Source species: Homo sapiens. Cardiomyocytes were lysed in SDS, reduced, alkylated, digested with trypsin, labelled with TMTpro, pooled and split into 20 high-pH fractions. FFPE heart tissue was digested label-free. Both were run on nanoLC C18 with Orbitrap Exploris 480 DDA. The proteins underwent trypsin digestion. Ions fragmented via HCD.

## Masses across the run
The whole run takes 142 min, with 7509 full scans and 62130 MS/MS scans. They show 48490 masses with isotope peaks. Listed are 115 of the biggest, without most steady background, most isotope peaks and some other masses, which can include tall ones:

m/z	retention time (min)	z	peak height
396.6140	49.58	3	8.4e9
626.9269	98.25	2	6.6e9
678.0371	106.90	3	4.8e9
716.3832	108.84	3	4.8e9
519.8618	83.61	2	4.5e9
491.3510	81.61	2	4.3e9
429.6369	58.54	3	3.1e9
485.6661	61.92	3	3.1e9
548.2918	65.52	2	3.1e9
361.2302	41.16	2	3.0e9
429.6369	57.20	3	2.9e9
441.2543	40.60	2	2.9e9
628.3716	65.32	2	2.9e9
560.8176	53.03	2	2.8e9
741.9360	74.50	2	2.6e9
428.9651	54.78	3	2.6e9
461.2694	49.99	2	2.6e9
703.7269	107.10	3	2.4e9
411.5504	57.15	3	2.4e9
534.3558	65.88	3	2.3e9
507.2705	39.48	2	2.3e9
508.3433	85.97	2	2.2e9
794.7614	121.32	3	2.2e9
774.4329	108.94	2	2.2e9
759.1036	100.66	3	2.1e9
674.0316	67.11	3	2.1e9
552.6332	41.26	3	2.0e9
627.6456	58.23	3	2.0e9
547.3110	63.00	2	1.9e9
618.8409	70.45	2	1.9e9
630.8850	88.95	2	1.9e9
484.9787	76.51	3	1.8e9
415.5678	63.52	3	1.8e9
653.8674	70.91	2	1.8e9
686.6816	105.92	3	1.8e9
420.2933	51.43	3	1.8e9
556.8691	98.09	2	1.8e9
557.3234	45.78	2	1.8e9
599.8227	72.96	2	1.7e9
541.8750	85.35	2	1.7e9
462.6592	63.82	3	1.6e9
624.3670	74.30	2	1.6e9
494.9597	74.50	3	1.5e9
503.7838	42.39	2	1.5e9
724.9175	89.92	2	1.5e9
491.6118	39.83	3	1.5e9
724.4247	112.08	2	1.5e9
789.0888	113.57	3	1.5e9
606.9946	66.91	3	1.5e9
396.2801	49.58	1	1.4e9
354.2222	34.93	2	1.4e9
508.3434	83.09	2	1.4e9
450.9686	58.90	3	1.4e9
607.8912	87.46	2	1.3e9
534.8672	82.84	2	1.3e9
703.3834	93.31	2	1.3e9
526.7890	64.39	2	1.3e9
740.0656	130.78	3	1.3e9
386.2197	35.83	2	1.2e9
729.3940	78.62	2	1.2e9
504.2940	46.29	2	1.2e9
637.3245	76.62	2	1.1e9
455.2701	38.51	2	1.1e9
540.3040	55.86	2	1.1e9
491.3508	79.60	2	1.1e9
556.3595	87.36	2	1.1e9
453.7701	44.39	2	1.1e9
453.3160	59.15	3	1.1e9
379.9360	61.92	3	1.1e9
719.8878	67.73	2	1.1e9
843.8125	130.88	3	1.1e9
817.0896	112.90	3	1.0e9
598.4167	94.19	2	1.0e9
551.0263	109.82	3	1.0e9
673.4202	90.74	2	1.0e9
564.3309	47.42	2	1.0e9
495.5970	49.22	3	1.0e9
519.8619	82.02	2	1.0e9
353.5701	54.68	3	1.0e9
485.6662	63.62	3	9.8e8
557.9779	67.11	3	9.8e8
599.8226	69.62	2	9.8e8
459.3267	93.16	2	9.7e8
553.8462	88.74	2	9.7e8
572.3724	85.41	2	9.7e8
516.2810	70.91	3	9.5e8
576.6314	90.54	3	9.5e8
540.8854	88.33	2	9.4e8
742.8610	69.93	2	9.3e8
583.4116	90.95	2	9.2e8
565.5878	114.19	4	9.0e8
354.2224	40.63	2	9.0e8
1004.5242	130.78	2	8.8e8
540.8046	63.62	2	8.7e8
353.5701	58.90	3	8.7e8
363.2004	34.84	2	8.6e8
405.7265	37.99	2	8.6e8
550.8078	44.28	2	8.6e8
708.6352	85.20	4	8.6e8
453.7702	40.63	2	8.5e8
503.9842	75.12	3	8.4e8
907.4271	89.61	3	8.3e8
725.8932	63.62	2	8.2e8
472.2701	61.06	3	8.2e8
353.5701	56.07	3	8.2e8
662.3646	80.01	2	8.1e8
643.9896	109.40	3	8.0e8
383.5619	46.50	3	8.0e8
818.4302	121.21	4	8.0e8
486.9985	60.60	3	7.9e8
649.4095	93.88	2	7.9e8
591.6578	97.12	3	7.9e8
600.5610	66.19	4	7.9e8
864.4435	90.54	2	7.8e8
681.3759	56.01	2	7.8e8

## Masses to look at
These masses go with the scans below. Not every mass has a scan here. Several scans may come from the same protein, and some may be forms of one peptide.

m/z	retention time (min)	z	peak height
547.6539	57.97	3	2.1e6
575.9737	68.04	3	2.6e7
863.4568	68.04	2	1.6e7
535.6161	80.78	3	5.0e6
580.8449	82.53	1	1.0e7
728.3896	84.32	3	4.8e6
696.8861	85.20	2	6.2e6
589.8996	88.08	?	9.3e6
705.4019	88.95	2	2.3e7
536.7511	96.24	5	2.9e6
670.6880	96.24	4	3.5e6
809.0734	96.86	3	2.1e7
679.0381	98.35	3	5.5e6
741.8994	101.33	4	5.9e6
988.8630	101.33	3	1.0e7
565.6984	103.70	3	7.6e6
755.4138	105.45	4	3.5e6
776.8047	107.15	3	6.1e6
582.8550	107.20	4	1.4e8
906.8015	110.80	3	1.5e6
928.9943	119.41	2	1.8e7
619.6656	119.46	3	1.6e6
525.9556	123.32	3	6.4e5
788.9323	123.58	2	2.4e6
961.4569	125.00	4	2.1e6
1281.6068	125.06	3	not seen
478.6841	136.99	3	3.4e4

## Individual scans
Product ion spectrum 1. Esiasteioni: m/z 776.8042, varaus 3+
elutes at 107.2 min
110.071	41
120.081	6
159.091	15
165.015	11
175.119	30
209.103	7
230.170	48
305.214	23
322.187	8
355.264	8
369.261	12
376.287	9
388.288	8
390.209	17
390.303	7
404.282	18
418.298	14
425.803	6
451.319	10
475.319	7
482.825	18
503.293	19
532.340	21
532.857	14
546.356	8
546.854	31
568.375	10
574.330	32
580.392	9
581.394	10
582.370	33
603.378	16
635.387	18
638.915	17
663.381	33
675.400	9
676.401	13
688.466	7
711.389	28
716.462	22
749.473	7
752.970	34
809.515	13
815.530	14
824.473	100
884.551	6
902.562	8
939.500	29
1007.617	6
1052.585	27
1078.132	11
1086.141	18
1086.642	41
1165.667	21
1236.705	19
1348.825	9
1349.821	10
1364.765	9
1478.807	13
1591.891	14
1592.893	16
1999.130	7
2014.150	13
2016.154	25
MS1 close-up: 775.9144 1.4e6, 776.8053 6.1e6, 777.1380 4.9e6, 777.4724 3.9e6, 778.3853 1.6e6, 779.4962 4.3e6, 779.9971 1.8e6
Peak identities:
| m/z | ion |
|---|---|
| 175.119 | y1 |
| 390.209 | y4 |
| 503.293 | y5 |
| 574.330 | y6 |
| 711.389 | y7 |
| 824.473 | y8 |
| 939.500 | y9 |
| 1052.585 | y10 |
| 1165.667 | y11 |
| 1236.705 | y12 |
| 1364.765 | y13 |
| 1478.807 | y14 |
| 1591.891 | y15 |
| 369.261 | b1++ |
| 425.803 | b2++ |
| 482.825 | b3++ |
| 546.854 | b4++ |
| 582.370 | b5++ |
| 638.915 | b6++ |
| 752.970 | b8++ |
| 809.515 | b9++ |
| 209.103 | HA internal |
| 322.187 | LHA internal |
| 110.071 | imm. H |
| 305.214 | intact tag |
| 1592.893 | y15 13C |
First choice: [TMTpro]-K[TMTpro]LNQALLDLHALGSAR, probability 0.99
From: Ferritin light chain (FTL, P02792)

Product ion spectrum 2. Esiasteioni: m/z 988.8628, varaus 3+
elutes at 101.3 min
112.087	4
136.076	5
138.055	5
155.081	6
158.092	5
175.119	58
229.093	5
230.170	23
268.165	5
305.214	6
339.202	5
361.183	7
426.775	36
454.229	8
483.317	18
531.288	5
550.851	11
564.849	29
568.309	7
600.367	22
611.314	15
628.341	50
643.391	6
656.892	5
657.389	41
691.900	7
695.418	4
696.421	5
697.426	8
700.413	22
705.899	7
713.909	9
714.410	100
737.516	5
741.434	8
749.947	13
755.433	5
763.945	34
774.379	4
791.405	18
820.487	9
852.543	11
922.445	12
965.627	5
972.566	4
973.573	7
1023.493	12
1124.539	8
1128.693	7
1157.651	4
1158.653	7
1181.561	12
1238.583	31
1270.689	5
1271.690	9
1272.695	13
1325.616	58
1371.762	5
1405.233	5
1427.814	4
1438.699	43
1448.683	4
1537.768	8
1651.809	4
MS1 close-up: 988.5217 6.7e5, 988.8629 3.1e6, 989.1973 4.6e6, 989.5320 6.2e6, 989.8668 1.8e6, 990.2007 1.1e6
Peak identities:
| m/z | ion |
|---|---|
| 175.119 | y1 |
| 361.183 | y3 |
| 531.288 | y5 |
| 628.341 | y6 |
| 791.405 | y7 |
| 922.445 | y8 |
| 1023.493 | y9 |
| 1124.539 | y10 |
| 1181.561 | y11 |
| 1238.583 | y12 |
| 1325.616 | y13 |
| 1438.699 | y14 |
| 1537.768 | y15 |
| 1651.809 | y16 |
| 737.516 | b1 |
| 852.543 | b2 |
| 426.775 | b2++ |
| 965.627 | b3 |
| 483.317 | b3++ |
| 1128.693 | b4 |
| 564.849 | b4++ |
| 600.367 | b5++ |
| 657.389 | b6++ |
| 1427.814 | b7 |
| 714.410 | b7++ |
| 763.945 | b8++ |
| 820.487 | b9++ |
| 158.092 | y1-NH3 |
| 611.314 | y6-NH3 |
| 774.379 | y7-NH3 |
| 705.899 | b7-NH3++ |
| 755.433 | b8-NH3++ |
| 155.081 | PG internal |
| 229.093 | NN internal |
| 268.165 | PGI internal |
| 339.202 | PGIA internal |
| 454.229 | PGIAD internal |
| 112.087 | imm. R-NH3 |
| 136.076 | imm. Y |
| 305.214 | intact tag |
First choice: [TMTpro]-K[TMTpro]DLYANNVLSGGTTMYPGIADR, probability 0.99
From: Actin, alpha cardiac muscle 1 (ACTC1, P68032) (or a close relative)

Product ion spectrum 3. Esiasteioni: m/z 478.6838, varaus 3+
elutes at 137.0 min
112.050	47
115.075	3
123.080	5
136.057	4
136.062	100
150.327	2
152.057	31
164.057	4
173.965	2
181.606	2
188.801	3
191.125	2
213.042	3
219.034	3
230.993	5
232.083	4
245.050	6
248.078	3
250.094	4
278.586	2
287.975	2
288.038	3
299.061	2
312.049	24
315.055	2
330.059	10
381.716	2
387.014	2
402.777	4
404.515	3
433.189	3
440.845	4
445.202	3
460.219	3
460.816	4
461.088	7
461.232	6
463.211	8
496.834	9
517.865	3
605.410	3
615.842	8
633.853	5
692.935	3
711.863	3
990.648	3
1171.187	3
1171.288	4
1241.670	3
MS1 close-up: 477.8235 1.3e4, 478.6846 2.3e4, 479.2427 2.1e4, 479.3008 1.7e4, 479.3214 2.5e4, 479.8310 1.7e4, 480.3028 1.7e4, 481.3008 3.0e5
Peak identities: no assignments
First choice: no reliable match

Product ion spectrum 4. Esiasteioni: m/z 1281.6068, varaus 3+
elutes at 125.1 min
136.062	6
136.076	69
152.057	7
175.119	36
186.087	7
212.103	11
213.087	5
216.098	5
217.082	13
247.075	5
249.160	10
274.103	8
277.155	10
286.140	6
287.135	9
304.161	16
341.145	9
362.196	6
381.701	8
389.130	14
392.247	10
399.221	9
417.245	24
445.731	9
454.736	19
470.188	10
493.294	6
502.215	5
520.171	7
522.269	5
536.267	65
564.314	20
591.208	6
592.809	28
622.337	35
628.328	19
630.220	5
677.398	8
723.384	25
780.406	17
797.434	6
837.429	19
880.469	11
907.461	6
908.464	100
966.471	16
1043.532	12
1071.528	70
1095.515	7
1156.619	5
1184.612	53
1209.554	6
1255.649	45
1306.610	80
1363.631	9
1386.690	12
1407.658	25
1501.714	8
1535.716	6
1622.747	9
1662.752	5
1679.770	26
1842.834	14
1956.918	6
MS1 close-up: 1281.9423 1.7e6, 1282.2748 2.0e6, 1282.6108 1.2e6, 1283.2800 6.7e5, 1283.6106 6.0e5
Peak identities:
| m/z | ion |
|---|---|
| 175.119 | y1 |
| 304.161 | y2 |
| 417.245 | y3 |
| 564.314 | y4 |
| 677.398 | y5 |
| 837.429 | y6 |
| 966.471 | y7 |
| 1095.515 | y8 |
| 1209.554 | y9 |
| 1306.610 | y10 |
| 1407.658 | y11 |
| 1535.716 | y12 |
| 1622.747 | y13 |
| 1679.770 | y14 |
| 1842.834 | y15 |
| 392.247 | b1 |
| 493.294 | b2 |
| 622.337 | b3 |
| 723.384 | b4 |
| 780.406 | b5 |
| 908.464 | b6 |
| 1071.528 | b7 |
| 1184.612 | b8 |
| 1255.649 | b9 |
| 1386.690 | b10 |
| 1501.714 | b11 |
| 287.135 | y2-NH3 |
| 1662.752 | y14-NH3 |
| 880.469 | a6 |
| 1043.532 | a7 |
| 1156.619 | a8 |
| 186.087 | GQ internal |
| 212.103 | PN internal |
| 216.098 | SQ internal |
| 217.082 | DT internal |
| 247.075 | MD internal |
| 249.160 | YL-CO internal |
| 274.103 | TDG internal |
| 277.155 | YL internal |
| 286.140 | DGL internal |
| 341.145 | PNE internal |
| 389.130 | DTDG internal |
| 399.221 | DGLL internal |
| 470.188 | PNEE internal |
| 630.220 | PNEEC[Carbamidomethyl] internal |
| 136.076 | imm. Y |
First choice: [TMTpro]-STETGQYLAMDTDGLLYGSQTPNEEC[Carbamidomethyl]LFLER, probability 0.99
From: Fibroblast growth factor 1 (FGF1, P05230)

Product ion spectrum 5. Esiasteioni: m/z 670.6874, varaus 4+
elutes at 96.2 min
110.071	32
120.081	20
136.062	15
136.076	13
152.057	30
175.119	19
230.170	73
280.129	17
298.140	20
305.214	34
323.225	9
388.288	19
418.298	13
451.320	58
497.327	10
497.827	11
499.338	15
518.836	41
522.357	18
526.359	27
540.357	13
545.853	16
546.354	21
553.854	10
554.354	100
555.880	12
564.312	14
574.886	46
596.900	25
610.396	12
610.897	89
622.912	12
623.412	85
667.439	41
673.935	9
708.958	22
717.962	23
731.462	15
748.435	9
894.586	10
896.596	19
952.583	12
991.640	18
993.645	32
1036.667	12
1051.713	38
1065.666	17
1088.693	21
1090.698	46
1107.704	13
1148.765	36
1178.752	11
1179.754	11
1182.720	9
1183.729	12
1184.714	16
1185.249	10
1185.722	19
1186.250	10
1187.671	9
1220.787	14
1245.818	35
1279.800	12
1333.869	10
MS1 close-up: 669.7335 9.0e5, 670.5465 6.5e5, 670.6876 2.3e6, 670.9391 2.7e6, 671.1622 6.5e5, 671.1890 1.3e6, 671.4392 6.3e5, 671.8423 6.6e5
Peak identities:
| m/z | ion |
|---|---|
| 451.320 | y1 |
| 1051.713 | y4 |
| 526.359 | y4++ |
| 1148.765 | y5 |
| 574.886 | y5++ |
| 1245.818 | y6 |
| 623.412 | y6++ |
| 673.935 | y7++ |
| 1036.667 | b4 |
| 518.836 | b4++ |
| 1107.704 | b5 |
| 554.354 | b5++ |
| 1220.787 | b6 |
| 610.897 | b6++ |
| 1333.869 | b7 |
| 667.439 | b7++ |
| 717.962 | b8++ |
| 708.958 | b8-H2O++ |
| 305.214 | intact tag |
First choice: [TMTpro]-GK[TMTpro]LEAIITPPPAK[TMTpro]K[TMTpro], probability 0.98
From: Core histone macro-H2A.1 (MACROH2A1, O75367)

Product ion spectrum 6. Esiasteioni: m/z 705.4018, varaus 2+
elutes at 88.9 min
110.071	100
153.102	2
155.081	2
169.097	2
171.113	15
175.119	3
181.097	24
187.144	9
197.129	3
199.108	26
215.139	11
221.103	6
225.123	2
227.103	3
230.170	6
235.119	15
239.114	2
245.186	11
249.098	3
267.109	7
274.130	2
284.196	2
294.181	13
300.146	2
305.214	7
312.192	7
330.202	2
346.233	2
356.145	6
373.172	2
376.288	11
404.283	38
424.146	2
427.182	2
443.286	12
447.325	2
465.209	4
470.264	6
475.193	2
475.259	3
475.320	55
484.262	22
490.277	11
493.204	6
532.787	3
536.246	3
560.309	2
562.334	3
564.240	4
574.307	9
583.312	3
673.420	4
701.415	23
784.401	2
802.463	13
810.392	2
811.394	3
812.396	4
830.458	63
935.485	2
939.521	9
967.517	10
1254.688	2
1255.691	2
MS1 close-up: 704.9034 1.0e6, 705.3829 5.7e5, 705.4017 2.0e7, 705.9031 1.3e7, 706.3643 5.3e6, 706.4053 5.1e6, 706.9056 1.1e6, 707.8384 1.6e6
Peak identities:
| m/z | ion |
|---|---|
| 245.186 | y2 |
| 346.233 | y3 |
| 443.286 | y4 |
| 935.485 | y8 |
| 404.283 | b1 |
| 475.320 | b2 |
| 701.415 | b4 |
| 830.458 | b5 |
| 967.517 | b6 |
| 484.262 | b6++ |
| 532.787 | b7++ |
| 583.312 | b8++ |
| 562.334 | y5-H2O |
| 475.259 | b6-H2O++ |
| 574.307 | b8-H2O++ |
| 376.288 | a1 |
| 447.325 | a2 |
| 673.420 | a4 |
| 802.463 | a5 |
| 939.521 | a6 |
| 169.097 | AP internal |
| 171.113 | PT-CO internal |
| 181.097 | PT-H2O internal |
| 187.144 | TL-CO internal |
| 197.129 | TL-H2O internal |
| 199.108 | PT internal |
| 215.139 | TL internal |
| 227.103 | PE internal |
| 235.119 | HP internal |
| 239.114 | EH-CO internal |
| 249.098 | EH-H2O internal |
| 267.109 | EH internal |
| 294.181 | PTL-H2O internal |
| 312.192 | PTL internal |
| 356.145 | PEE internal |
| 427.182 | APEE internal |
| 465.209 | EHPT internal |
| 493.204 | PEEH internal |
| 110.071 | imm. H |
| 305.214 | intact tag |
First choice: [TMTpro]-VAPEEHPTLL, probability 0.99
From: Actin, alpha cardiac muscle 1 (ACTC1, P68032) (or a close relative)

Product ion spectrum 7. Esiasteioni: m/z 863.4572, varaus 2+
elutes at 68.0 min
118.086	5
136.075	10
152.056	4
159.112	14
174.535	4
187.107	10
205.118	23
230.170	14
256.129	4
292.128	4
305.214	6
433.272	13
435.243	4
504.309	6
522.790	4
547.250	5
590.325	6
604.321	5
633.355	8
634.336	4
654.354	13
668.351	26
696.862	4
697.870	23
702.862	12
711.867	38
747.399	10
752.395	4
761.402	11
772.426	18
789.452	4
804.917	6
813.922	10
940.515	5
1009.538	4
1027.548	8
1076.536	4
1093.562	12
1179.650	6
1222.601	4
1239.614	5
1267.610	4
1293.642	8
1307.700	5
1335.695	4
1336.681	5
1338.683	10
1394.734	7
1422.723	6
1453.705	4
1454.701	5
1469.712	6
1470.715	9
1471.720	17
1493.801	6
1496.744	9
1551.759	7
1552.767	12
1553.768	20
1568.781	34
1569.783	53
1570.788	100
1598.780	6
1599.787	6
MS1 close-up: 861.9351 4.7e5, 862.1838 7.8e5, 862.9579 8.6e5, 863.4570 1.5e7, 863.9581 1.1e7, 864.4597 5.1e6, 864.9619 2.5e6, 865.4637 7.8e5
Peak identities:
| m/z | ion |
|---|---|
| 118.086 | y1 |
| 205.118 | y2 |
| 1093.562 | y10 |
| 1222.601 | y11 |
| 1293.642 | y12 |
| 433.272 | b1 |
| 504.309 | b2 |
| 633.355 | b3 |
| 789.452 | b4 |
| 522.790 | b7++ |
| 604.321 | b8++ |
| 1335.695 | b9 |
| 668.351 | b9++ |
| 1422.723 | b10 |
| 711.867 | b10++ |
| 761.402 | b11++ |
| 804.917 | b12++ |
| 187.107 | y2-H2O |
| 1076.536 | y10-NH3 |
| 772.426 | b4-NH3 |
| 940.515 | b6-NH3 |
| 1027.548 | b7-NH3 |
| 702.862 | b10-H2O++ |
| 752.395 | b11-H2O++ |
| 1307.700 | a9 |
| 1394.734 | a10 |
| 256.129 | PAS internal |
| 547.250 | PASYQ internal |
| 136.075 | imm. Y |
| 305.214 | intact tag |
First choice: [TMTpro]-QAERPASYQSVSV, probability 0.99
From: Serine racemase (SRR, Q9GZT4)

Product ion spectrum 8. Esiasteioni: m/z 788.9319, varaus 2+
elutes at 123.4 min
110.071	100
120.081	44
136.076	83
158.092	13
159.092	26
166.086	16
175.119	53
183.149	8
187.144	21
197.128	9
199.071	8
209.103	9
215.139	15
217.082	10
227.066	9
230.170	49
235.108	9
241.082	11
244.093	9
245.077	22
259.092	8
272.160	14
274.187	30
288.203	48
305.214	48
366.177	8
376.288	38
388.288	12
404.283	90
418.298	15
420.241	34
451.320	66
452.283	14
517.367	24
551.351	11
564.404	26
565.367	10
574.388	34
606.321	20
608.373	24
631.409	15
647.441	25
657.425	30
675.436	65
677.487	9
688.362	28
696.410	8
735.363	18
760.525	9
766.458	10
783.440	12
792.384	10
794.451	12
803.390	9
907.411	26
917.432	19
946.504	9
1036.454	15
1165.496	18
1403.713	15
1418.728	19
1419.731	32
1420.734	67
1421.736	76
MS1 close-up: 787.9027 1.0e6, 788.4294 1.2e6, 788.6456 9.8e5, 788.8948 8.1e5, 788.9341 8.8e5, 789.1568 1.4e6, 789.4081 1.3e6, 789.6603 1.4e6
Peak identities:
| m/z | ion |
|---|---|
| 175.119 | y1 |
| 274.187 | y2 |
| 452.283 | b1 |
| 565.367 | b2 |
| 696.410 | b3 |
| 783.440 | b4 |
| 946.504 | b5 |
| 158.092 | y1-NH3 |
| 120.081 | imm. F |
| 136.076 | imm. Y |
| 305.214 | intact tag |
First choice: [TMTpro]-FLMSYLNEVR as its M+1 isotope, probability 0.90
From: Transforming growth factor-beta receptor-associated protein 1 (TGFBRAP1, Q8WUH2)

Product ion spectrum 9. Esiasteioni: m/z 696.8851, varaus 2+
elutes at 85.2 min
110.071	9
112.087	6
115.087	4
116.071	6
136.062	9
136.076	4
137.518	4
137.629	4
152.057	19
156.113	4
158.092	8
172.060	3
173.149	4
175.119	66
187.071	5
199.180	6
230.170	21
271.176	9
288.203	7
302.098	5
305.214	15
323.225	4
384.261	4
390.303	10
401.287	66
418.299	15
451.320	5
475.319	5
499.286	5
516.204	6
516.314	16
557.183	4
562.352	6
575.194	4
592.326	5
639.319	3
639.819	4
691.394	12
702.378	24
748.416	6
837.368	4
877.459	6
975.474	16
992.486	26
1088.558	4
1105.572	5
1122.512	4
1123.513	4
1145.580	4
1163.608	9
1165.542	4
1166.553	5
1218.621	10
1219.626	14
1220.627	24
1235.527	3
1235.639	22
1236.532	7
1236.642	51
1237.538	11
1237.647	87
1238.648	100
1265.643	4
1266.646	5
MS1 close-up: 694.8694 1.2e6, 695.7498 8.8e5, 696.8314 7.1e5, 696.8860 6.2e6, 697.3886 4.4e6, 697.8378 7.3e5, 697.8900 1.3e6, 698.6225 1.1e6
Peak identities:
| m/z | ion |
|---|---|
| 175.119 | y1 |
| 288.203 | y2 |
| 401.287 | y3 |
| 516.314 | y4 |
| 702.378 | y6 |
| 975.474 | y9 |
| 418.299 | b1 |
| 475.319 | b2 |
| 562.352 | b3 |
| 691.394 | b4 |
| 748.416 | b5 |
| 877.459 | b6 |
| 992.486 | b7 |
| 1105.572 | b8 |
| 158.092 | y1-NH3 |
| 271.176 | y2-NH3 |
| 384.261 | y3-NH3 |
| 499.286 | y4-NH3 |
| 390.303 | a1 |
| 302.098 | GED internal |
| 112.087 | imm. R-NH3 |
| 305.214 | intact tag |
First choice: [TMTpro]-LGSEGEDLIR, probability 0.99
From: Neutral amino acid transporter A (SLC1A4, P43007)

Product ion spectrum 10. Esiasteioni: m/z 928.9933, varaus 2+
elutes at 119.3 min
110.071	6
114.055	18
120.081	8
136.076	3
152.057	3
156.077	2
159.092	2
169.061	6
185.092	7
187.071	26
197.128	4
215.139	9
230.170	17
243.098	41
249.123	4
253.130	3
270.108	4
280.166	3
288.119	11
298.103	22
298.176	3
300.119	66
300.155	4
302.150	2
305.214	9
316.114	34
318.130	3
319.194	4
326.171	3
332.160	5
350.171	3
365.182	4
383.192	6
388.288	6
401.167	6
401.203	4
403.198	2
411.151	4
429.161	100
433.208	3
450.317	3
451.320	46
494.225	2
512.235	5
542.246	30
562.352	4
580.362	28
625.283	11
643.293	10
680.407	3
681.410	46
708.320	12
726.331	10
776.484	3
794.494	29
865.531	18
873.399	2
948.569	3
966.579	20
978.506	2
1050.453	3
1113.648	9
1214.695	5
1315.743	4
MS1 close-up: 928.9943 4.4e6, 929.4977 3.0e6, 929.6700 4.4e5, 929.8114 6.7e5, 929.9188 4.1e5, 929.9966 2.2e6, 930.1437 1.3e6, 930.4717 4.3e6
Peak identities:
| m/z | ion |
|---|---|
| 451.320 | y1 |
| 580.362 | y2 |
| 681.410 | y3 |
| 794.494 | y4 |
| 865.531 | y5 |
| 966.579 | y6 |
| 1113.648 | y7 |
| 1214.695 | y8 |
| 1315.743 | y9 |
| 114.055 | b1 |
| 243.098 | b2 |
| 300.119 | b3 |
| 429.161 | b4 |
| 542.246 | b5 |
| 643.293 | b6 |
| 562.352 | y2-H2O |
| 776.484 | y4-H2O |
| 948.569 | y6-H2O |
| 411.151 | b4-H2O |
| 625.283 | b6-H2O |
| 726.331 | b7-H2O |
| 873.399 | b8-H2O |
| 401.167 | a4 |
| 169.061 | EG-H2O internal |
| 187.071 | EG internal |
| 197.128 | IT-H2O internal |
| 215.139 | IT internal |
| 249.123 | TF internal |
| 298.103 | EGE-H2O internal |
| 300.155 | GEI internal |
| 316.114 | EGE internal |
| 332.160 | TTF-H2O internal |
| 350.171 | TTF internal |
| 401.203 | GEIT internal |
| 120.081 | imm. F |
| 305.214 | intact tag |
First choice: [Acetyl]-AEGEITTFTALTEK[TMTpro], probability 0.99
From: Fibroblast growth factor 1 (FGF1, P05230)

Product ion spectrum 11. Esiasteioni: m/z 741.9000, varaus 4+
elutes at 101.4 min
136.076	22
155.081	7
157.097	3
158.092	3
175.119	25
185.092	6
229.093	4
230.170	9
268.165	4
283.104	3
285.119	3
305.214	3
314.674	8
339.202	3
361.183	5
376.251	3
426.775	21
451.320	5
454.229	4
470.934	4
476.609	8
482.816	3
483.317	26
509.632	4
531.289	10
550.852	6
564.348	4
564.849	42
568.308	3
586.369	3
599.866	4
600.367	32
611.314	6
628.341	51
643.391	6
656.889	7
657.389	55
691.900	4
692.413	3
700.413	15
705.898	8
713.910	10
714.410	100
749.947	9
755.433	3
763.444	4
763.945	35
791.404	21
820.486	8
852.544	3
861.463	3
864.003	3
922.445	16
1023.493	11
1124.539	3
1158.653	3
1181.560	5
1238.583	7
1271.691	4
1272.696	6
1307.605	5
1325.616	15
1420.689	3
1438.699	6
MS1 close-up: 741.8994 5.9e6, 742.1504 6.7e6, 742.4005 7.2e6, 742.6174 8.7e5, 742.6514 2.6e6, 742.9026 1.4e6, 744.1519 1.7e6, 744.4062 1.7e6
Same neutral mass as scan 2, in a different charge state and at about the same time. Recurring here: scan 2's y7, y8, y9, y10, y11, y12, y13 and y14.
Peak identities:
| m/z | ion |
|---|---|
| 175.119 | y1 |
| 361.183 | y3 |
| 531.289 | y5 |
| 628.341 | y6 |
| 314.674 | y6++ |
| 791.404 | y7 |
| 922.445 | y8 |
| 1023.493 | y9 |
| 1124.539 | y10 |
| 1181.560 | y11 |
| 1238.583 | y12 |
| 1325.616 | y13 |
| 1438.699 | y14 |
| 852.544 | b2 |
| 426.775 | b2++ |
| 483.317 | b3++ |
| 564.849 | b4++ |
| 600.367 | b5++ |
| 657.389 | b6++ |
| 714.410 | b7++ |
| 763.945 | b8++ |
| 820.486 | b9++ |
| 864.003 | b10++ |
| 158.092 | y1-NH3 |
| 611.314 | y6-NH3 |
| 1307.605 | y13-H2O |
| 1420.689 | y14-H2O |
| 705.898 | b7-NH3++ |
| 755.433 | b8-NH3++ |
| 155.081 | PG internal |
| 229.093 | NN internal |
| 268.165 | PGI internal |
| 339.202 | PGIA internal |
| 454.229 | PGIAD internal |
| 136.076 | imm. Y |
| 305.214 | intact tag |
First choice: [TMTpro]-K[TMTpro]DLYANNVLSGGTTMYPGIADR, probability 0.99
From: Actin, alpha cardiac muscle 1 (ACTC1, P68032) (or a close relative)

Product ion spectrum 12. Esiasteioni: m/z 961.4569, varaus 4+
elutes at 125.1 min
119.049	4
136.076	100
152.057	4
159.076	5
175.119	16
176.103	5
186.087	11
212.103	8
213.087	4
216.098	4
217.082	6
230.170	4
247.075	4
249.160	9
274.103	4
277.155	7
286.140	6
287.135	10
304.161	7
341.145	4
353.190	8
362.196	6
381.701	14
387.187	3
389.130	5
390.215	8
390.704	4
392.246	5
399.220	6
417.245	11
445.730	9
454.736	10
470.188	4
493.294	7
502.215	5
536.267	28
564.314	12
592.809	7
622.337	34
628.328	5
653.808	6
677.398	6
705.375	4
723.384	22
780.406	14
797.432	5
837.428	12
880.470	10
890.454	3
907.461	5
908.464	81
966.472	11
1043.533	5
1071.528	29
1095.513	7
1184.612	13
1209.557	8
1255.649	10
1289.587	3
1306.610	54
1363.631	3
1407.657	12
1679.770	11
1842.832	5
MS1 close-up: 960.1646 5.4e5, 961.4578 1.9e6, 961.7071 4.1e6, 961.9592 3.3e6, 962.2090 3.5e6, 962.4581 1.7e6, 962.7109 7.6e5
Same neutral mass as scan 4, at another charge and at about the same time. Shared peaks include that scan's y6, y7, y8, y9, y10, y11, y14 and y15.
Peak identities:
| m/z | ion |
|---|---|
| 175.119 | y1 |
| 304.161 | y2 |
| 417.245 | y3 |
| 564.314 | y4 |
| 677.398 | y5 |
| 837.428 | y6 |
| 966.472 | y7 |
| 1095.513 | y8 |
| 1209.557 | y9 |
| 1306.610 | y10 |
| 653.808 | y10++ |
| 1407.657 | y11 |
| 1679.770 | y14 |
| 1842.832 | y15 |
| 392.246 | b1 |
| 493.294 | b2 |
| 622.337 | b3 |
| 723.384 | b4 |
| 780.406 | b5 |
| 908.464 | b6 |
| 1071.528 | b7 |
| 1184.612 | b8 |
| 1255.649 | b9 |
| 287.135 | y2-NH3 |
| 1289.587 | y10-NH3 |
| 705.375 | b4-H2O |
| 890.454 | b6-H2O |
| 880.470 | a6 |
| 1043.533 | a7 |
| 159.076 | TG internal |
| 186.087 | GQ internal |
| 212.103 | PN internal |
| 216.098 | SQ internal |
| 217.082 | DT internal |
| 247.075 | MD internal |
| 249.160 | YL-CO internal |
| 274.103 | TDG internal |
| 277.155 | YL internal |
| 286.140 | DGL internal |
| 341.145 | PNE internal |
| 387.187 | TDGL internal |
| 389.130 | DTDG internal |
| 470.188 | PNEE internal |
| 136.076 | imm. Y |
First choice: [TMTpro]-STETGQYLAMDTDGLLYGSQTPNEEC[Carbamidomethyl]LFLER, probability 0.99
From: Fibroblast growth factor 1 (FGF1, P05230)

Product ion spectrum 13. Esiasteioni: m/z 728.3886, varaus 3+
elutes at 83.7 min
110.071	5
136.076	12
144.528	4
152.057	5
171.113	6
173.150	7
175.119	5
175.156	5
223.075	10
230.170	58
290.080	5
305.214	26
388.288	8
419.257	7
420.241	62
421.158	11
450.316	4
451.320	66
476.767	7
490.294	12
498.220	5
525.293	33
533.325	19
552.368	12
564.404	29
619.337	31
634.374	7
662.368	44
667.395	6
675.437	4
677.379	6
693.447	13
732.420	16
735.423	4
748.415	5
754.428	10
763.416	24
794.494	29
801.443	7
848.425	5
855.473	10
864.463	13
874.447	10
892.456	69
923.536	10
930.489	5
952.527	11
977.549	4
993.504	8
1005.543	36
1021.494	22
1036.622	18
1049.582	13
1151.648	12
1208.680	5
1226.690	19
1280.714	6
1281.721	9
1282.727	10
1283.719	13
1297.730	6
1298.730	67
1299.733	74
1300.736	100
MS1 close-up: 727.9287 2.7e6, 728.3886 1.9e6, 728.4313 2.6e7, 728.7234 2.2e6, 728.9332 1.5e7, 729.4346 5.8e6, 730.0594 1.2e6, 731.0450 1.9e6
Peak identities:
| m/z | ion |
|---|---|
| 451.320 | y1 |
| 552.368 | y2 |
| 667.395 | y3 |
| 754.428 | y4 |
| 855.473 | y5 |
| 952.527 | y6 |
| 476.767 | y6++ |
| 1049.582 | y7 |
| 525.293 | y7++ |
| 419.257 | b1 |
| 490.294 | b2 |
| 619.337 | b3 |
| 732.420 | b4 |
| 892.456 | b5 |
| 1021.494 | b6 |
| 874.447 | b5-H2O |
| 993.504 | a6 |
| 498.220 | PPTSD internal |
| 305.214 | intact tag |
First choice: [TMTpro]-NAELC[Carbamidomethyl]EIPPTSDTK[TMTpro], probability 0.99
From: UBX domain-containing protein 4 (UBXN4, Q92575)
Probably mixed in: [TMTpro]-DLETEIK[TMTpro]/2 at m/z 728.43, with b2 533.325, y2 564.404, b3 662.368, y3 693.447, b4 763.416, y4 794.494, y5 923.536, b6 1005.543, y6 1036.622

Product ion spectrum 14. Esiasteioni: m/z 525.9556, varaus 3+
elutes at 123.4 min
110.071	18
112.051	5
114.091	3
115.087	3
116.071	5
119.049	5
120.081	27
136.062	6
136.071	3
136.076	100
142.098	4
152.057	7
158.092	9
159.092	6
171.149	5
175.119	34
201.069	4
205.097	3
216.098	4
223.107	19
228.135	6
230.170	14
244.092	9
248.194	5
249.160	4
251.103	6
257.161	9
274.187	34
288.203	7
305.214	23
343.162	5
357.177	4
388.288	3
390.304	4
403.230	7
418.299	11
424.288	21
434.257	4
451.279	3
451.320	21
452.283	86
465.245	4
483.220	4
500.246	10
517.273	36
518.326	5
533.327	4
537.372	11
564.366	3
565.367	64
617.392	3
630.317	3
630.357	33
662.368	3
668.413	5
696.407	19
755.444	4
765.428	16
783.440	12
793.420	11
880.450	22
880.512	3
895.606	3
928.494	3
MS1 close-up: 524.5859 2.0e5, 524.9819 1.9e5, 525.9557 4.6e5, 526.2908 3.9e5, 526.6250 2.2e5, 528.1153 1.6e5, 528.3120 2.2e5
Peak identities:
| m/z | ion |
|---|---|
| 175.119 | y1 |
| 274.187 | y2 |
| 403.230 | y3 |
| 517.273 | y4 |
| 630.357 | y5 |
| 793.420 | y6 |
| 880.450 | y7 |
| 452.283 | b1 |
| 565.367 | b2 |
| 696.407 | b3 |
| 783.440 | b4 |
| 158.092 | y1-NH3 |
| 257.161 | y2-NH3 |
| 500.246 | y4-NH3 |
| 765.428 | b4-H2O |
| 928.494 | b5-H2O |
| 424.288 | a1 |
| 537.372 | a2 |
| 668.413 | a3 |
| 755.444 | a4 |
| 216.098 | NE-CO internal |
| 223.107 | SY-CO internal |
| 228.135 | LN internal |
| 244.092 | NE internal |
| 251.103 | SY internal |
| 343.162 | NEV internal |
| 357.177 | LNE internal |
| 120.081 | imm. F |
| 136.076 | imm. Y |
| 305.214 | intact tag |
First choice: [TMTpro]-FLMSYLNEVR, probability 0.99
From: Transforming growth factor-beta receptor-associated protein 1 (TGFBRAP1, Q8WUH2)

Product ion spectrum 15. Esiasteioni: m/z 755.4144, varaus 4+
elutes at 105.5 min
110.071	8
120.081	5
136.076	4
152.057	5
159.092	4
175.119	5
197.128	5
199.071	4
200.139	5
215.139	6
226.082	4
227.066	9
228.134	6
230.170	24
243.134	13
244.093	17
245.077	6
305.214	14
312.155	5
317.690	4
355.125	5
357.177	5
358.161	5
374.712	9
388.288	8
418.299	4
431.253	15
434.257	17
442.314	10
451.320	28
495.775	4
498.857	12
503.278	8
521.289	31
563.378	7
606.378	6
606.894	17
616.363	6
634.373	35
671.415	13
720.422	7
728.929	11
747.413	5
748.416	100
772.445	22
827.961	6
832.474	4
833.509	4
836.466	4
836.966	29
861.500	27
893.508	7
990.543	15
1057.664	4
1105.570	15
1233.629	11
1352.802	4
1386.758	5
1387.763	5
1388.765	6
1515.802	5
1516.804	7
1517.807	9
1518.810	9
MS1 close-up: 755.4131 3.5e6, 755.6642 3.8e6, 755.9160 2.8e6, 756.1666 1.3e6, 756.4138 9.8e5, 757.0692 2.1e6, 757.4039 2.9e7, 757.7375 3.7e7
Peak identities:
| m/z | ion |
|---|---|
| 451.320 | y1 |
| 442.314 | y2++ |
| 498.857 | y3++ |
| 563.378 | y4++ |
| 606.894 | y5++ |
| 671.415 | y6++ |
| 728.929 | y7++ |
| 772.445 | y8++ |
| 836.966 | y9++ |
| 893.508 | y10++ |
| 434.257 | b1 |
| 521.289 | b2 |
| 634.373 | b3 |
| 748.416 | b4 |
| 861.500 | b5 |
| 990.543 | b6 |
| 1105.570 | b7 |
| 1233.629 | b8 |
| 720.422 | y7-NH3++ |
| 827.961 | y9-H2O++ |
| 503.278 | b2-H2O |
| 616.363 | b3-H2O |
| 606.378 | a3 |
| 833.509 | a5 |
| 200.139 | LN-CO internal |
| 215.139 | LE-CO internal |
| 227.066 | ED-H2O internal |
| 228.134 | LN internal |
| 243.134 | LE internal |
| 244.093 | DQ internal |
| 245.077 | ED internal |
| 357.177 | NLE internal |
| 358.161 | LED internal |
| 305.214 | intact tag |
First choice: [TMTpro]-ESLNLEDQIESDESELK[TMTpro]K[TMTpro], probability 0.99
From: Kinetochore protein Nuf2 (NUF2, Q9BZD4)

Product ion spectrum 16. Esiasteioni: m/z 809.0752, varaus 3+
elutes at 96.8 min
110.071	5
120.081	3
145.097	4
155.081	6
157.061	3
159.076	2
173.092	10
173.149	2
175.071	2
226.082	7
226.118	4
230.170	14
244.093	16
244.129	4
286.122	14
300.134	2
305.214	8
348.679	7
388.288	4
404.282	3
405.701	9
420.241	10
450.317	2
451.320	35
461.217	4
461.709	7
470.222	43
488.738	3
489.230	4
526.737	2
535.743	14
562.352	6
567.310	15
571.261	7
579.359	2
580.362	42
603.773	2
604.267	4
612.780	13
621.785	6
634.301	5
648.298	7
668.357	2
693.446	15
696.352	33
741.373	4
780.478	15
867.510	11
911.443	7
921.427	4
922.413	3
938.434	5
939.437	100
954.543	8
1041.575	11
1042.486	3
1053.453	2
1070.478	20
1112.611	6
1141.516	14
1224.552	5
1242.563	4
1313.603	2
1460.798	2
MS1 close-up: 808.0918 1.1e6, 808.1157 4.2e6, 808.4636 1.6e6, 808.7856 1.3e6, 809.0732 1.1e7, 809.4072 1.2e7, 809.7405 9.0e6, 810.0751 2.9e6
Peak identities:
| m/z | ion |
|---|---|
| 451.320 | y1 |
| 580.362 | y2 |
| 693.446 | y3 |
| 780.478 | y4 |
| 867.510 | y5 |
| 954.543 | y6 |
| 1041.575 | y7 |
| 1112.611 | y8 |
| 420.241 | b1 |
| 567.310 | b2 |
| 696.352 | b3 |
| 939.437 | b5 |
| 1070.478 | b6 |
| 1141.516 | b7 |
| 1242.563 | b8 |
| 1313.603 | b9 |
| 562.352 | y2-H2O |
| 921.427 | b5-H2O |
| 922.413 | b5-NH3 |
| 1053.453 | b6-NH3 |
| 1224.552 | b8-H2O |
| 668.357 | a3 |
| 911.443 | a5 |
| 1042.486 | a6 |
| 145.097 | AT-CO internal |
| 155.081 | AT-H2O internal |
| 157.061 | SS-H2O internal |
| 159.076 | AS internal |
| 173.092 | AT internal |
| 175.071 | SS internal |
| 226.082 | EN-H2O internal |
| 226.118 | ATA-H2O internal |
| 244.093 | EN internal |
| 244.129 | ATA internal |
| 120.081 | imm. F |
| 305.214 | intact tag |
First choice: [TMTpro]-DFENEMATAASSSSLEK[TMTpro], probability 0.99
From: Actin, alpha cardiac muscle 1 (ACTC1, P68032) (or a close relative)

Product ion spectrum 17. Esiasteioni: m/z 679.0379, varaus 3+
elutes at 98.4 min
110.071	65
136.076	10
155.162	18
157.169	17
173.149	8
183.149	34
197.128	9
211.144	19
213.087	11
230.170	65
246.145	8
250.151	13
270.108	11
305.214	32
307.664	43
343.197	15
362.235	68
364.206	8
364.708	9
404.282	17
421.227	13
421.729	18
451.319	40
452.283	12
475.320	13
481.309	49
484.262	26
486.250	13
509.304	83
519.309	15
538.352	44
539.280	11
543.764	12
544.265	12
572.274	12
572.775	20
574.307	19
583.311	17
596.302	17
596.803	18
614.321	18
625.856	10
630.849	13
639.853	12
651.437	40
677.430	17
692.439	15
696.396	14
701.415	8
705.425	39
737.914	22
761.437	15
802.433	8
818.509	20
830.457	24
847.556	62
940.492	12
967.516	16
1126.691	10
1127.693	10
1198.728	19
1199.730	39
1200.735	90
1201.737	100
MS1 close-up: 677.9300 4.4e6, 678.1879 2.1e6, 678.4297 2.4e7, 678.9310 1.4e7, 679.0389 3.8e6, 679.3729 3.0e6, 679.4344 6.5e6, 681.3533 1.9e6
Against scan 6, this peptide measures about 625.30 Da heavier. Recurring here: scan 6's b1, b2, b4, b5, b6, b6++ and b8++.
Peak identities:
| m/z | ion |
|---|---|
| 246.145 | y2 |
| 343.197 | y3 |
| 404.282 | b1 |
| 475.320 | b2 |
| 701.415 | b4 |
| 830.457 | b5 |
| 967.516 | b6 |
| 484.262 | b6++ |
| 583.311 | b8++ |
| 639.853 | b9++ |
| 696.396 | b10++ |
| 574.307 | b8-H2O++ |
| 630.849 | b9-H2O++ |
| 737.914 | b11-H2O++ |
| 802.433 | b12-H2O++ |
| 110.071 | imm. H |
| 305.214 | intact tag |
First choice: [TMTpro]-VAPEEHPTLLTEAPLN, probability 0.99
From: Actin, alpha cardiac muscle 1 (ACTC1, P68032) (or a close relative)

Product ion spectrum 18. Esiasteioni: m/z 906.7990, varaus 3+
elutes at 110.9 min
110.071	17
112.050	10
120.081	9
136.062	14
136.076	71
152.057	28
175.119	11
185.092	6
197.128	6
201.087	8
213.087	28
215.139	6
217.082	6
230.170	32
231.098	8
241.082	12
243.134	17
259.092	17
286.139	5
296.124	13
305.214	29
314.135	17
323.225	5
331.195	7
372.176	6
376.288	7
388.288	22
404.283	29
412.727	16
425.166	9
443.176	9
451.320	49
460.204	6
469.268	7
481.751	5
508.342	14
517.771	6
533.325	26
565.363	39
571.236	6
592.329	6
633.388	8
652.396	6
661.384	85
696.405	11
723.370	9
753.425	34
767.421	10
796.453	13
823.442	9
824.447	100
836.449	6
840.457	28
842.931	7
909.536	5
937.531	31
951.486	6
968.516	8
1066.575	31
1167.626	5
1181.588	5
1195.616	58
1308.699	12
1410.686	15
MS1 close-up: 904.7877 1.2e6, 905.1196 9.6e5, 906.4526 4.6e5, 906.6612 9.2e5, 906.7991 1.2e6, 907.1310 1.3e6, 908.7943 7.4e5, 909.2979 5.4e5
Peak identities:
| m/z | ion |
|---|---|
| 451.320 | y1 |
| 565.363 | y2 |
| 696.405 | y3 |
| 753.425 | y4 |
| 840.457 | y5 |
| 968.516 | y6 |
| 1410.686 | y10 |
| 404.283 | b1 |
| 533.325 | b2 |
| 661.384 | b3 |
| 824.447 | b4 |
| 937.531 | b5 |
| 1066.575 | b6 |
| 1195.616 | b7 |
| 1308.699 | b8 |
| 951.486 | y6-NH3 |
| 1181.588 | y8-NH3 |
| 376.288 | a1 |
| 633.388 | a3 |
| 796.453 | a4 |
| 909.536 | a5 |
| 1167.626 | a7 |
| 185.092 | PD-CO internal |
| 213.087 | PD internal |
| 215.139 | LE-CO internal |
| 217.082 | DT internal |
| 231.098 | TE internal |
| 241.082 | EE-H2O internal |
| 243.134 | LE internal |
| 259.092 | EE internal |
| 296.124 | PDT-H2O internal |
| 314.135 | PDT internal |
| 372.176 | LEE internal |
| 443.176 | PDTE internal |
| 571.236 | PDTEQ internal |
| 136.076 | imm. Y |
| 305.214 | intact tag |
First choice: [TMTpro]-VEQYLEELPDTEQSGMNK[TMTpro], probability 0.99
From: DENN domain-containing protein 2B (DENND2B, P78524)

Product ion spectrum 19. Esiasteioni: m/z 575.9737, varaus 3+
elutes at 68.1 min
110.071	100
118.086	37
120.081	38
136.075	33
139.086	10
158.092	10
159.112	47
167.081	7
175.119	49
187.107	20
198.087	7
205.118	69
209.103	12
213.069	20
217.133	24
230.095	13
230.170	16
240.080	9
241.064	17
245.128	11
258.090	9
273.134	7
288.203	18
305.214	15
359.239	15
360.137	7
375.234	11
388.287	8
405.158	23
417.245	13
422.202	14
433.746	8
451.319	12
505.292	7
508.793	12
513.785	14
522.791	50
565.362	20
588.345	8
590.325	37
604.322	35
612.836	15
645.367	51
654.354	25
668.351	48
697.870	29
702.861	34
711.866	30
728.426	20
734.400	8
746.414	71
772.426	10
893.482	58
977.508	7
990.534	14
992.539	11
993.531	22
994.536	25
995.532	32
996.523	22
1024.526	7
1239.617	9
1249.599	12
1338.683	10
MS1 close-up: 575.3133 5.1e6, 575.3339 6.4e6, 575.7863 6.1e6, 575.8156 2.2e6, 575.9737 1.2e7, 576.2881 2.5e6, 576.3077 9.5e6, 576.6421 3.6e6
The same neutral mass as scan 7, in a different charge state and at about the same time. Shared peaks include scan 7's b7++, b8++, b9++, b10++, y1 and y2.
Peak identities:
| m/z | ion |
|---|---|
| 118.086 | y1 |
| 205.118 | y2 |
| 522.791 | b7++ |
| 604.322 | b8++ |
| 668.351 | b9++ |
| 711.866 | b10++ |
| 187.107 | y2-H2O |
| 772.426 | b4-NH3 |
| 513.785 | b7-H2O++ |
| 702.861 | b10-H2O++ |
| 136.075 | imm. Y |
| 305.214 | intact tag |
First choice: [TMTpro]-QAERPASYQSVSV, probability 0.99
From: Serine racemase (SRR, Q9GZT4)

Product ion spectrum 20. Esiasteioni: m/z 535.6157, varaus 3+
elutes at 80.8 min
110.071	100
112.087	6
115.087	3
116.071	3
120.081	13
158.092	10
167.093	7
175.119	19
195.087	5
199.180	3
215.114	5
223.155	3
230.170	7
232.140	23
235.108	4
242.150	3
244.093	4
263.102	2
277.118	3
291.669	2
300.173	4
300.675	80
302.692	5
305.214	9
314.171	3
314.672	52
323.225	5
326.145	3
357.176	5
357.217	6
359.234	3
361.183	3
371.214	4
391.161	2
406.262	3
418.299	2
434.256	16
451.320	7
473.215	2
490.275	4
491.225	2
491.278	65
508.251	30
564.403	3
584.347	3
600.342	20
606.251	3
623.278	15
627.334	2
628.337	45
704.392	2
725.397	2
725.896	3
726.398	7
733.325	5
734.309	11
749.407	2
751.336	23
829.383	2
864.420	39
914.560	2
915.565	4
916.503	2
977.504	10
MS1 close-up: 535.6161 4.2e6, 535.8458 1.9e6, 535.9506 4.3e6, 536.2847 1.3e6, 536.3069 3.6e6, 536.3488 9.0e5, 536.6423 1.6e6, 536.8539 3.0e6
Peak identities:
| m/z | ion |
|---|---|
| 175.119 | y1 |
| 232.140 | y2 |
| 361.183 | y3 |
| 508.251 | y4 |
| 623.278 | y5 |
| 751.336 | y6 |
| 864.420 | y7 |
| 977.504 | y8 |
| 434.256 | b1 |
| 491.278 | b2 |
| 628.337 | b3 |
| 314.672 | b3++ |
| 371.214 | b4++ |
| 158.092 | y1-NH3 |
| 215.114 | y2-NH3 |
| 491.225 | y4-NH3 |
| 606.251 | y5-NH3 |
| 733.325 | y6-H2O |
| 734.309 | y6-NH3 |
| 406.262 | a1 |
| 600.342 | a3 |
| 167.093 | GH-CO internal |
| 195.087 | GH internal |
| 235.108 | DF-CO internal |
| 242.150 | LQ internal |
| 244.093 | QD internal |
| 263.102 | DF internal |
| 277.118 | FE internal |
| 357.176 | LQD internal |
| 391.161 | QDF internal |
| 110.071 | imm. H |
| 112.087 | imm. R-NH3 |
| 120.081 | imm. F |
| 305.214 | intact tag |
First choice: [TMTpro]-EGHILQDFEGR, probability 0.99
From: Transforming growth factor-beta receptor-associated protein 1 (TGFBRAP1, Q8WUH2)

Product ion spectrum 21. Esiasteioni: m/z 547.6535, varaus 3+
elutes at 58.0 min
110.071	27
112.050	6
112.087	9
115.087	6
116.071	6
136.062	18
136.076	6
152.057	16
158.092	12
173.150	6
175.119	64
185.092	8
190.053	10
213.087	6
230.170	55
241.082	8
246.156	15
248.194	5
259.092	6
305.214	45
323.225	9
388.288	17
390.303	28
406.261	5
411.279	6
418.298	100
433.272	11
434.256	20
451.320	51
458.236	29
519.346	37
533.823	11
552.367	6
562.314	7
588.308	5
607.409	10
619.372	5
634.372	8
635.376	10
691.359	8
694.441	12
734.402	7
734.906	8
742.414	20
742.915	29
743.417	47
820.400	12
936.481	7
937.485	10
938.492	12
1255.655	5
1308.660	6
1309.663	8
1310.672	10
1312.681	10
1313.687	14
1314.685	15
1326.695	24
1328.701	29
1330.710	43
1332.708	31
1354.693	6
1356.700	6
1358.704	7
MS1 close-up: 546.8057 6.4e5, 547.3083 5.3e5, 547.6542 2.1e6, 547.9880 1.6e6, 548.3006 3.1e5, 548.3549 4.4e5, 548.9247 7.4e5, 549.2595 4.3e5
Peak identities:
| m/z | ion |
|---|---|
| 175.119 | y1 |
| 411.279 | y4++ |
| 433.272 | b1 |
| 562.314 | b2 |
| 691.359 | b3 |
| 820.400 | b4 |
| 158.092 | y1-NH3 |
| 112.087 | imm. R-NH3 |
| 305.214 | intact tag |
First choice: [TMTpro]-QEEELTK[TMTpro]R, probability 0.90
From: UBX domain-containing protein 4 (UBXN4, Q92575)

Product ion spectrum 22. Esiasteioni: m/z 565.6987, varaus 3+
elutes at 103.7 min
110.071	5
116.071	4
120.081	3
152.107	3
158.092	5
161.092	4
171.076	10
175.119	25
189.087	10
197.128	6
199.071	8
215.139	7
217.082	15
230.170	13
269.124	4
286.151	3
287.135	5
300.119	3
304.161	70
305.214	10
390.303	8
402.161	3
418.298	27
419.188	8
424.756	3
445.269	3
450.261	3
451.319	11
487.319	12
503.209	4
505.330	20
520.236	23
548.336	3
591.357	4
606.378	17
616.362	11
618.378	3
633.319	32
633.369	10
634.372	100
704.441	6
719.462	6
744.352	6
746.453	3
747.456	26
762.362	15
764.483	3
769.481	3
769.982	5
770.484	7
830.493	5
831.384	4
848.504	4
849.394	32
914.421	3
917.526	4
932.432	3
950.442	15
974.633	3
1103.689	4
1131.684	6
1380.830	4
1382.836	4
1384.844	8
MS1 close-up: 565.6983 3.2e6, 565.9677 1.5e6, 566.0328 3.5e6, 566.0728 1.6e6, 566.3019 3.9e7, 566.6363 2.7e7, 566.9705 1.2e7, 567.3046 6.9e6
Peak identities:
| m/z | ion |
|---|---|
| 451.319 | y1 |
| 764.483 | y4 |
| 974.633 | y6 |
| 1131.684 | b7 |
| 747.456 | y4-NH3 |
| 591.357 | b2-NH3 |
| 704.441 | b3-NH3 |
| 1103.689 | a7 |
| 120.081 | imm. F |
| 305.214 | intact tag |
First choice: [TMTpro]-RFIPLAELK[TMTpro], probability 0.80; else none of these, probability 0.20
From: Thymocyte nuclear protein 1 (THYN1, Q9P016), if the peptide is right
Probably mixed in: [TMTpro]-ISELTSELTDER/3 at m/z 566.30, with y1 175.119, y2 304.161, y3 419.188, b2 505.330, y4 520.236, y5 633.319, b3 634.372, y6 762.362, b5 848.504, y7 849.394, y8 950.442

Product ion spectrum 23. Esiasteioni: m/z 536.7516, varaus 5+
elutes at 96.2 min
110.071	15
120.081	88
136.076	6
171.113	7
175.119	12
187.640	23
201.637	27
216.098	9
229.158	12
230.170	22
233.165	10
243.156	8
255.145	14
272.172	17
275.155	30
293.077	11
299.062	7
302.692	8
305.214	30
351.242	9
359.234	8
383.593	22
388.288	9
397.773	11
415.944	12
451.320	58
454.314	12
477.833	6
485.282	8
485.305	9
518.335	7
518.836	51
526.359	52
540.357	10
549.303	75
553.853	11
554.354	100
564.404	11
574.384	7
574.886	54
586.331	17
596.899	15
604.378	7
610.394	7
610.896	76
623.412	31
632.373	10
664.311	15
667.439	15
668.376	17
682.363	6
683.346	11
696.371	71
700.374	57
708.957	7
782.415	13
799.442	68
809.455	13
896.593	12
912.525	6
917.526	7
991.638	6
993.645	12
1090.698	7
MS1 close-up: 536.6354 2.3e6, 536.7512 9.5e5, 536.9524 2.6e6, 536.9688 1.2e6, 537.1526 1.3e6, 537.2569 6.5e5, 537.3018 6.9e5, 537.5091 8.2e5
The same neutral mass as scan 5, at another charge and at about the same time. Recurring here: that scan's b4++, b5++, b6++, b7++, y1, y4++, y5++ and y6++.
Peak identities:
| m/z | ion |
|---|---|
| 451.320 | y1 |
| 477.833 | y3++ |
| 526.359 | y4++ |
| 351.242 | y4+++ |
| 574.886 | y5++ |
| 383.593 | y5+++ |
| 623.412 | y6++ |
| 415.944 | y6+++ |
| 397.773 | b2++ |
| 454.314 | b3++ |
| 518.836 | b4++ |
| 554.354 | b5++ |
| 610.896 | b6++ |
| 667.439 | b7++ |
| 708.957 | b8-H2O++ |
| 305.214 | intact tag |
First choice: [TMTpro]-GK[TMTpro]LEAIITPPPAK[TMTpro]K[TMTpro], probability 0.99
From: Core histone macro-H2A.1 (MACROH2A1, O75367)
Probably mixed in: [TMTpro]-PM[Oxidation]FIVNTNVPR/3 at m/z 536.64, with y1 175.119, y2 272.172, y4 485.282, b2 549.303, y5 586.331, b3 696.371, y6 700.374, y7 799.442, b4 809.455, y8 912.525

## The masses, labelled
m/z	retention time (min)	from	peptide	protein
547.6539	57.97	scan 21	[TMTpro]-QEEELTK[TMTpro]R	UBXN4
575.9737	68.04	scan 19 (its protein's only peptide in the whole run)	[TMTpro]-QAERPASYQSVSV	SRR (rests on one peptide)
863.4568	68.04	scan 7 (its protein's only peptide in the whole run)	[TMTpro]-QAERPASYQSVSV	SRR (rests on one peptide)
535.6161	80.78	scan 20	[TMTpro]-EGHILQDFEGR	TGFBRAP1
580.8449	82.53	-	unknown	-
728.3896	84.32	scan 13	[TMTpro]-NAELC[Carbamidomethyl]EIPPTSDTK[TMTpro]	UBXN4
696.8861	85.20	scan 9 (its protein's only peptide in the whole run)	[TMTpro]-LGSEGEDLIR	SLC1A4 (rests on one peptide)
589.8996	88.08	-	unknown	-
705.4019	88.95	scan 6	[TMTpro]-VAPEEHPTLL	ACTC1 (or a close relative)
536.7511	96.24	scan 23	[TMTpro]-GK[TMTpro]LEAIITPPPAK[TMTpro]K[TMTpro]	MACROH2A1
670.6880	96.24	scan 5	[TMTpro]-GK[TMTpro]LEAIITPPPAK[TMTpro]K[TMTpro]	MACROH2A1
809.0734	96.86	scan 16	[TMTpro]-DFENEMATAASSSSLEK[TMTpro]	ACTC1 (or a close relative)
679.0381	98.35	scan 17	[TMTpro]-VAPEEHPTLLTEAPLN	ACTC1 (or a close relative)
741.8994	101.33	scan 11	[TMTpro]-K[TMTpro]DLYANNVLSGGTTMYPGIADR	ACTC1 (or a close relative)
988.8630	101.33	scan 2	[TMTpro]-K[TMTpro]DLYANNVLSGGTTMYPGIADR	ACTC1 (or a close relative)
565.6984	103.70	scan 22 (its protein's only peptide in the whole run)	[TMTpro]-RFIPLAELK[TMTpro] (uncertain)	THYN1, if the peptide is right (rests on one peptide)
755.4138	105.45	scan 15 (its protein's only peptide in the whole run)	[TMTpro]-ESLNLEDQIESDESELK[TMTpro]K[TMTpro]	NUF2 (rests on one peptide)
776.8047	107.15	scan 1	[TMTpro]-K[TMTpro]LNQALLDLHALGSAR	FTL
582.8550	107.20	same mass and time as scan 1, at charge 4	[TMTpro]-K[TMTpro]LNQALLDLHALGSAR	FTL
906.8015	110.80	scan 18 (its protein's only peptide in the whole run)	[TMTpro]-VEQYLEELPDTEQSGMNK[TMTpro]	DENND2B (rests on one peptide)
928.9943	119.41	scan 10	[Acetyl]-AEGEITTFTALTEK[TMTpro]	FGF1
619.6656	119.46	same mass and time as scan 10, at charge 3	[Acetyl]-AEGEITTFTALTEK[TMTpro]	FGF1
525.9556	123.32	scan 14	[TMTpro]-FLMSYLNEVR	TGFBRAP1
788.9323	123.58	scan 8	[TMTpro]-FLMSYLNEVR as its M+1 isotope	TGFBRAP1
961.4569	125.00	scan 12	[TMTpro]-STETGQYLAMDTDGLLYGSQTPNEEC[Carbamidomethyl]LFLER	FGF1
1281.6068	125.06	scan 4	[TMTpro]-STETGQYLAMDTDGLLYGSQTPNEEC[Carbamidomethyl]LFLER	FGF1
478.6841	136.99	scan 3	unknown	-

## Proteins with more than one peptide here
- Scans 2, 6, 11, 16 and 17: 4 peptides of Actin, alpha cardiac muscle 1 (ACTC1, P68032). These scans cover residues 98-113, 224-240 and 293-314 of its 377 residues. Each could also come from a close relative.
- Scans 4, 10 and 12: 2 peptides of Fibroblast growth factor 1 (FGF1, P05230). These scans cover residues 2-15 and 73-103 of its 155 residues.
- Scans 8, 14 and 20: 2 peptides of Transforming growth factor-beta receptor-associated protein 1 (TGFBRAP1, Q8WUH2). These scans cover residues 286-296 and 427-436 of its 860 residues.
- Scans 13 and 21: 2 peptides of UBX domain-containing protein 4 (UBXN4, Q92575). These scans cover residues 151-164 and 242-249 of its 508 residues.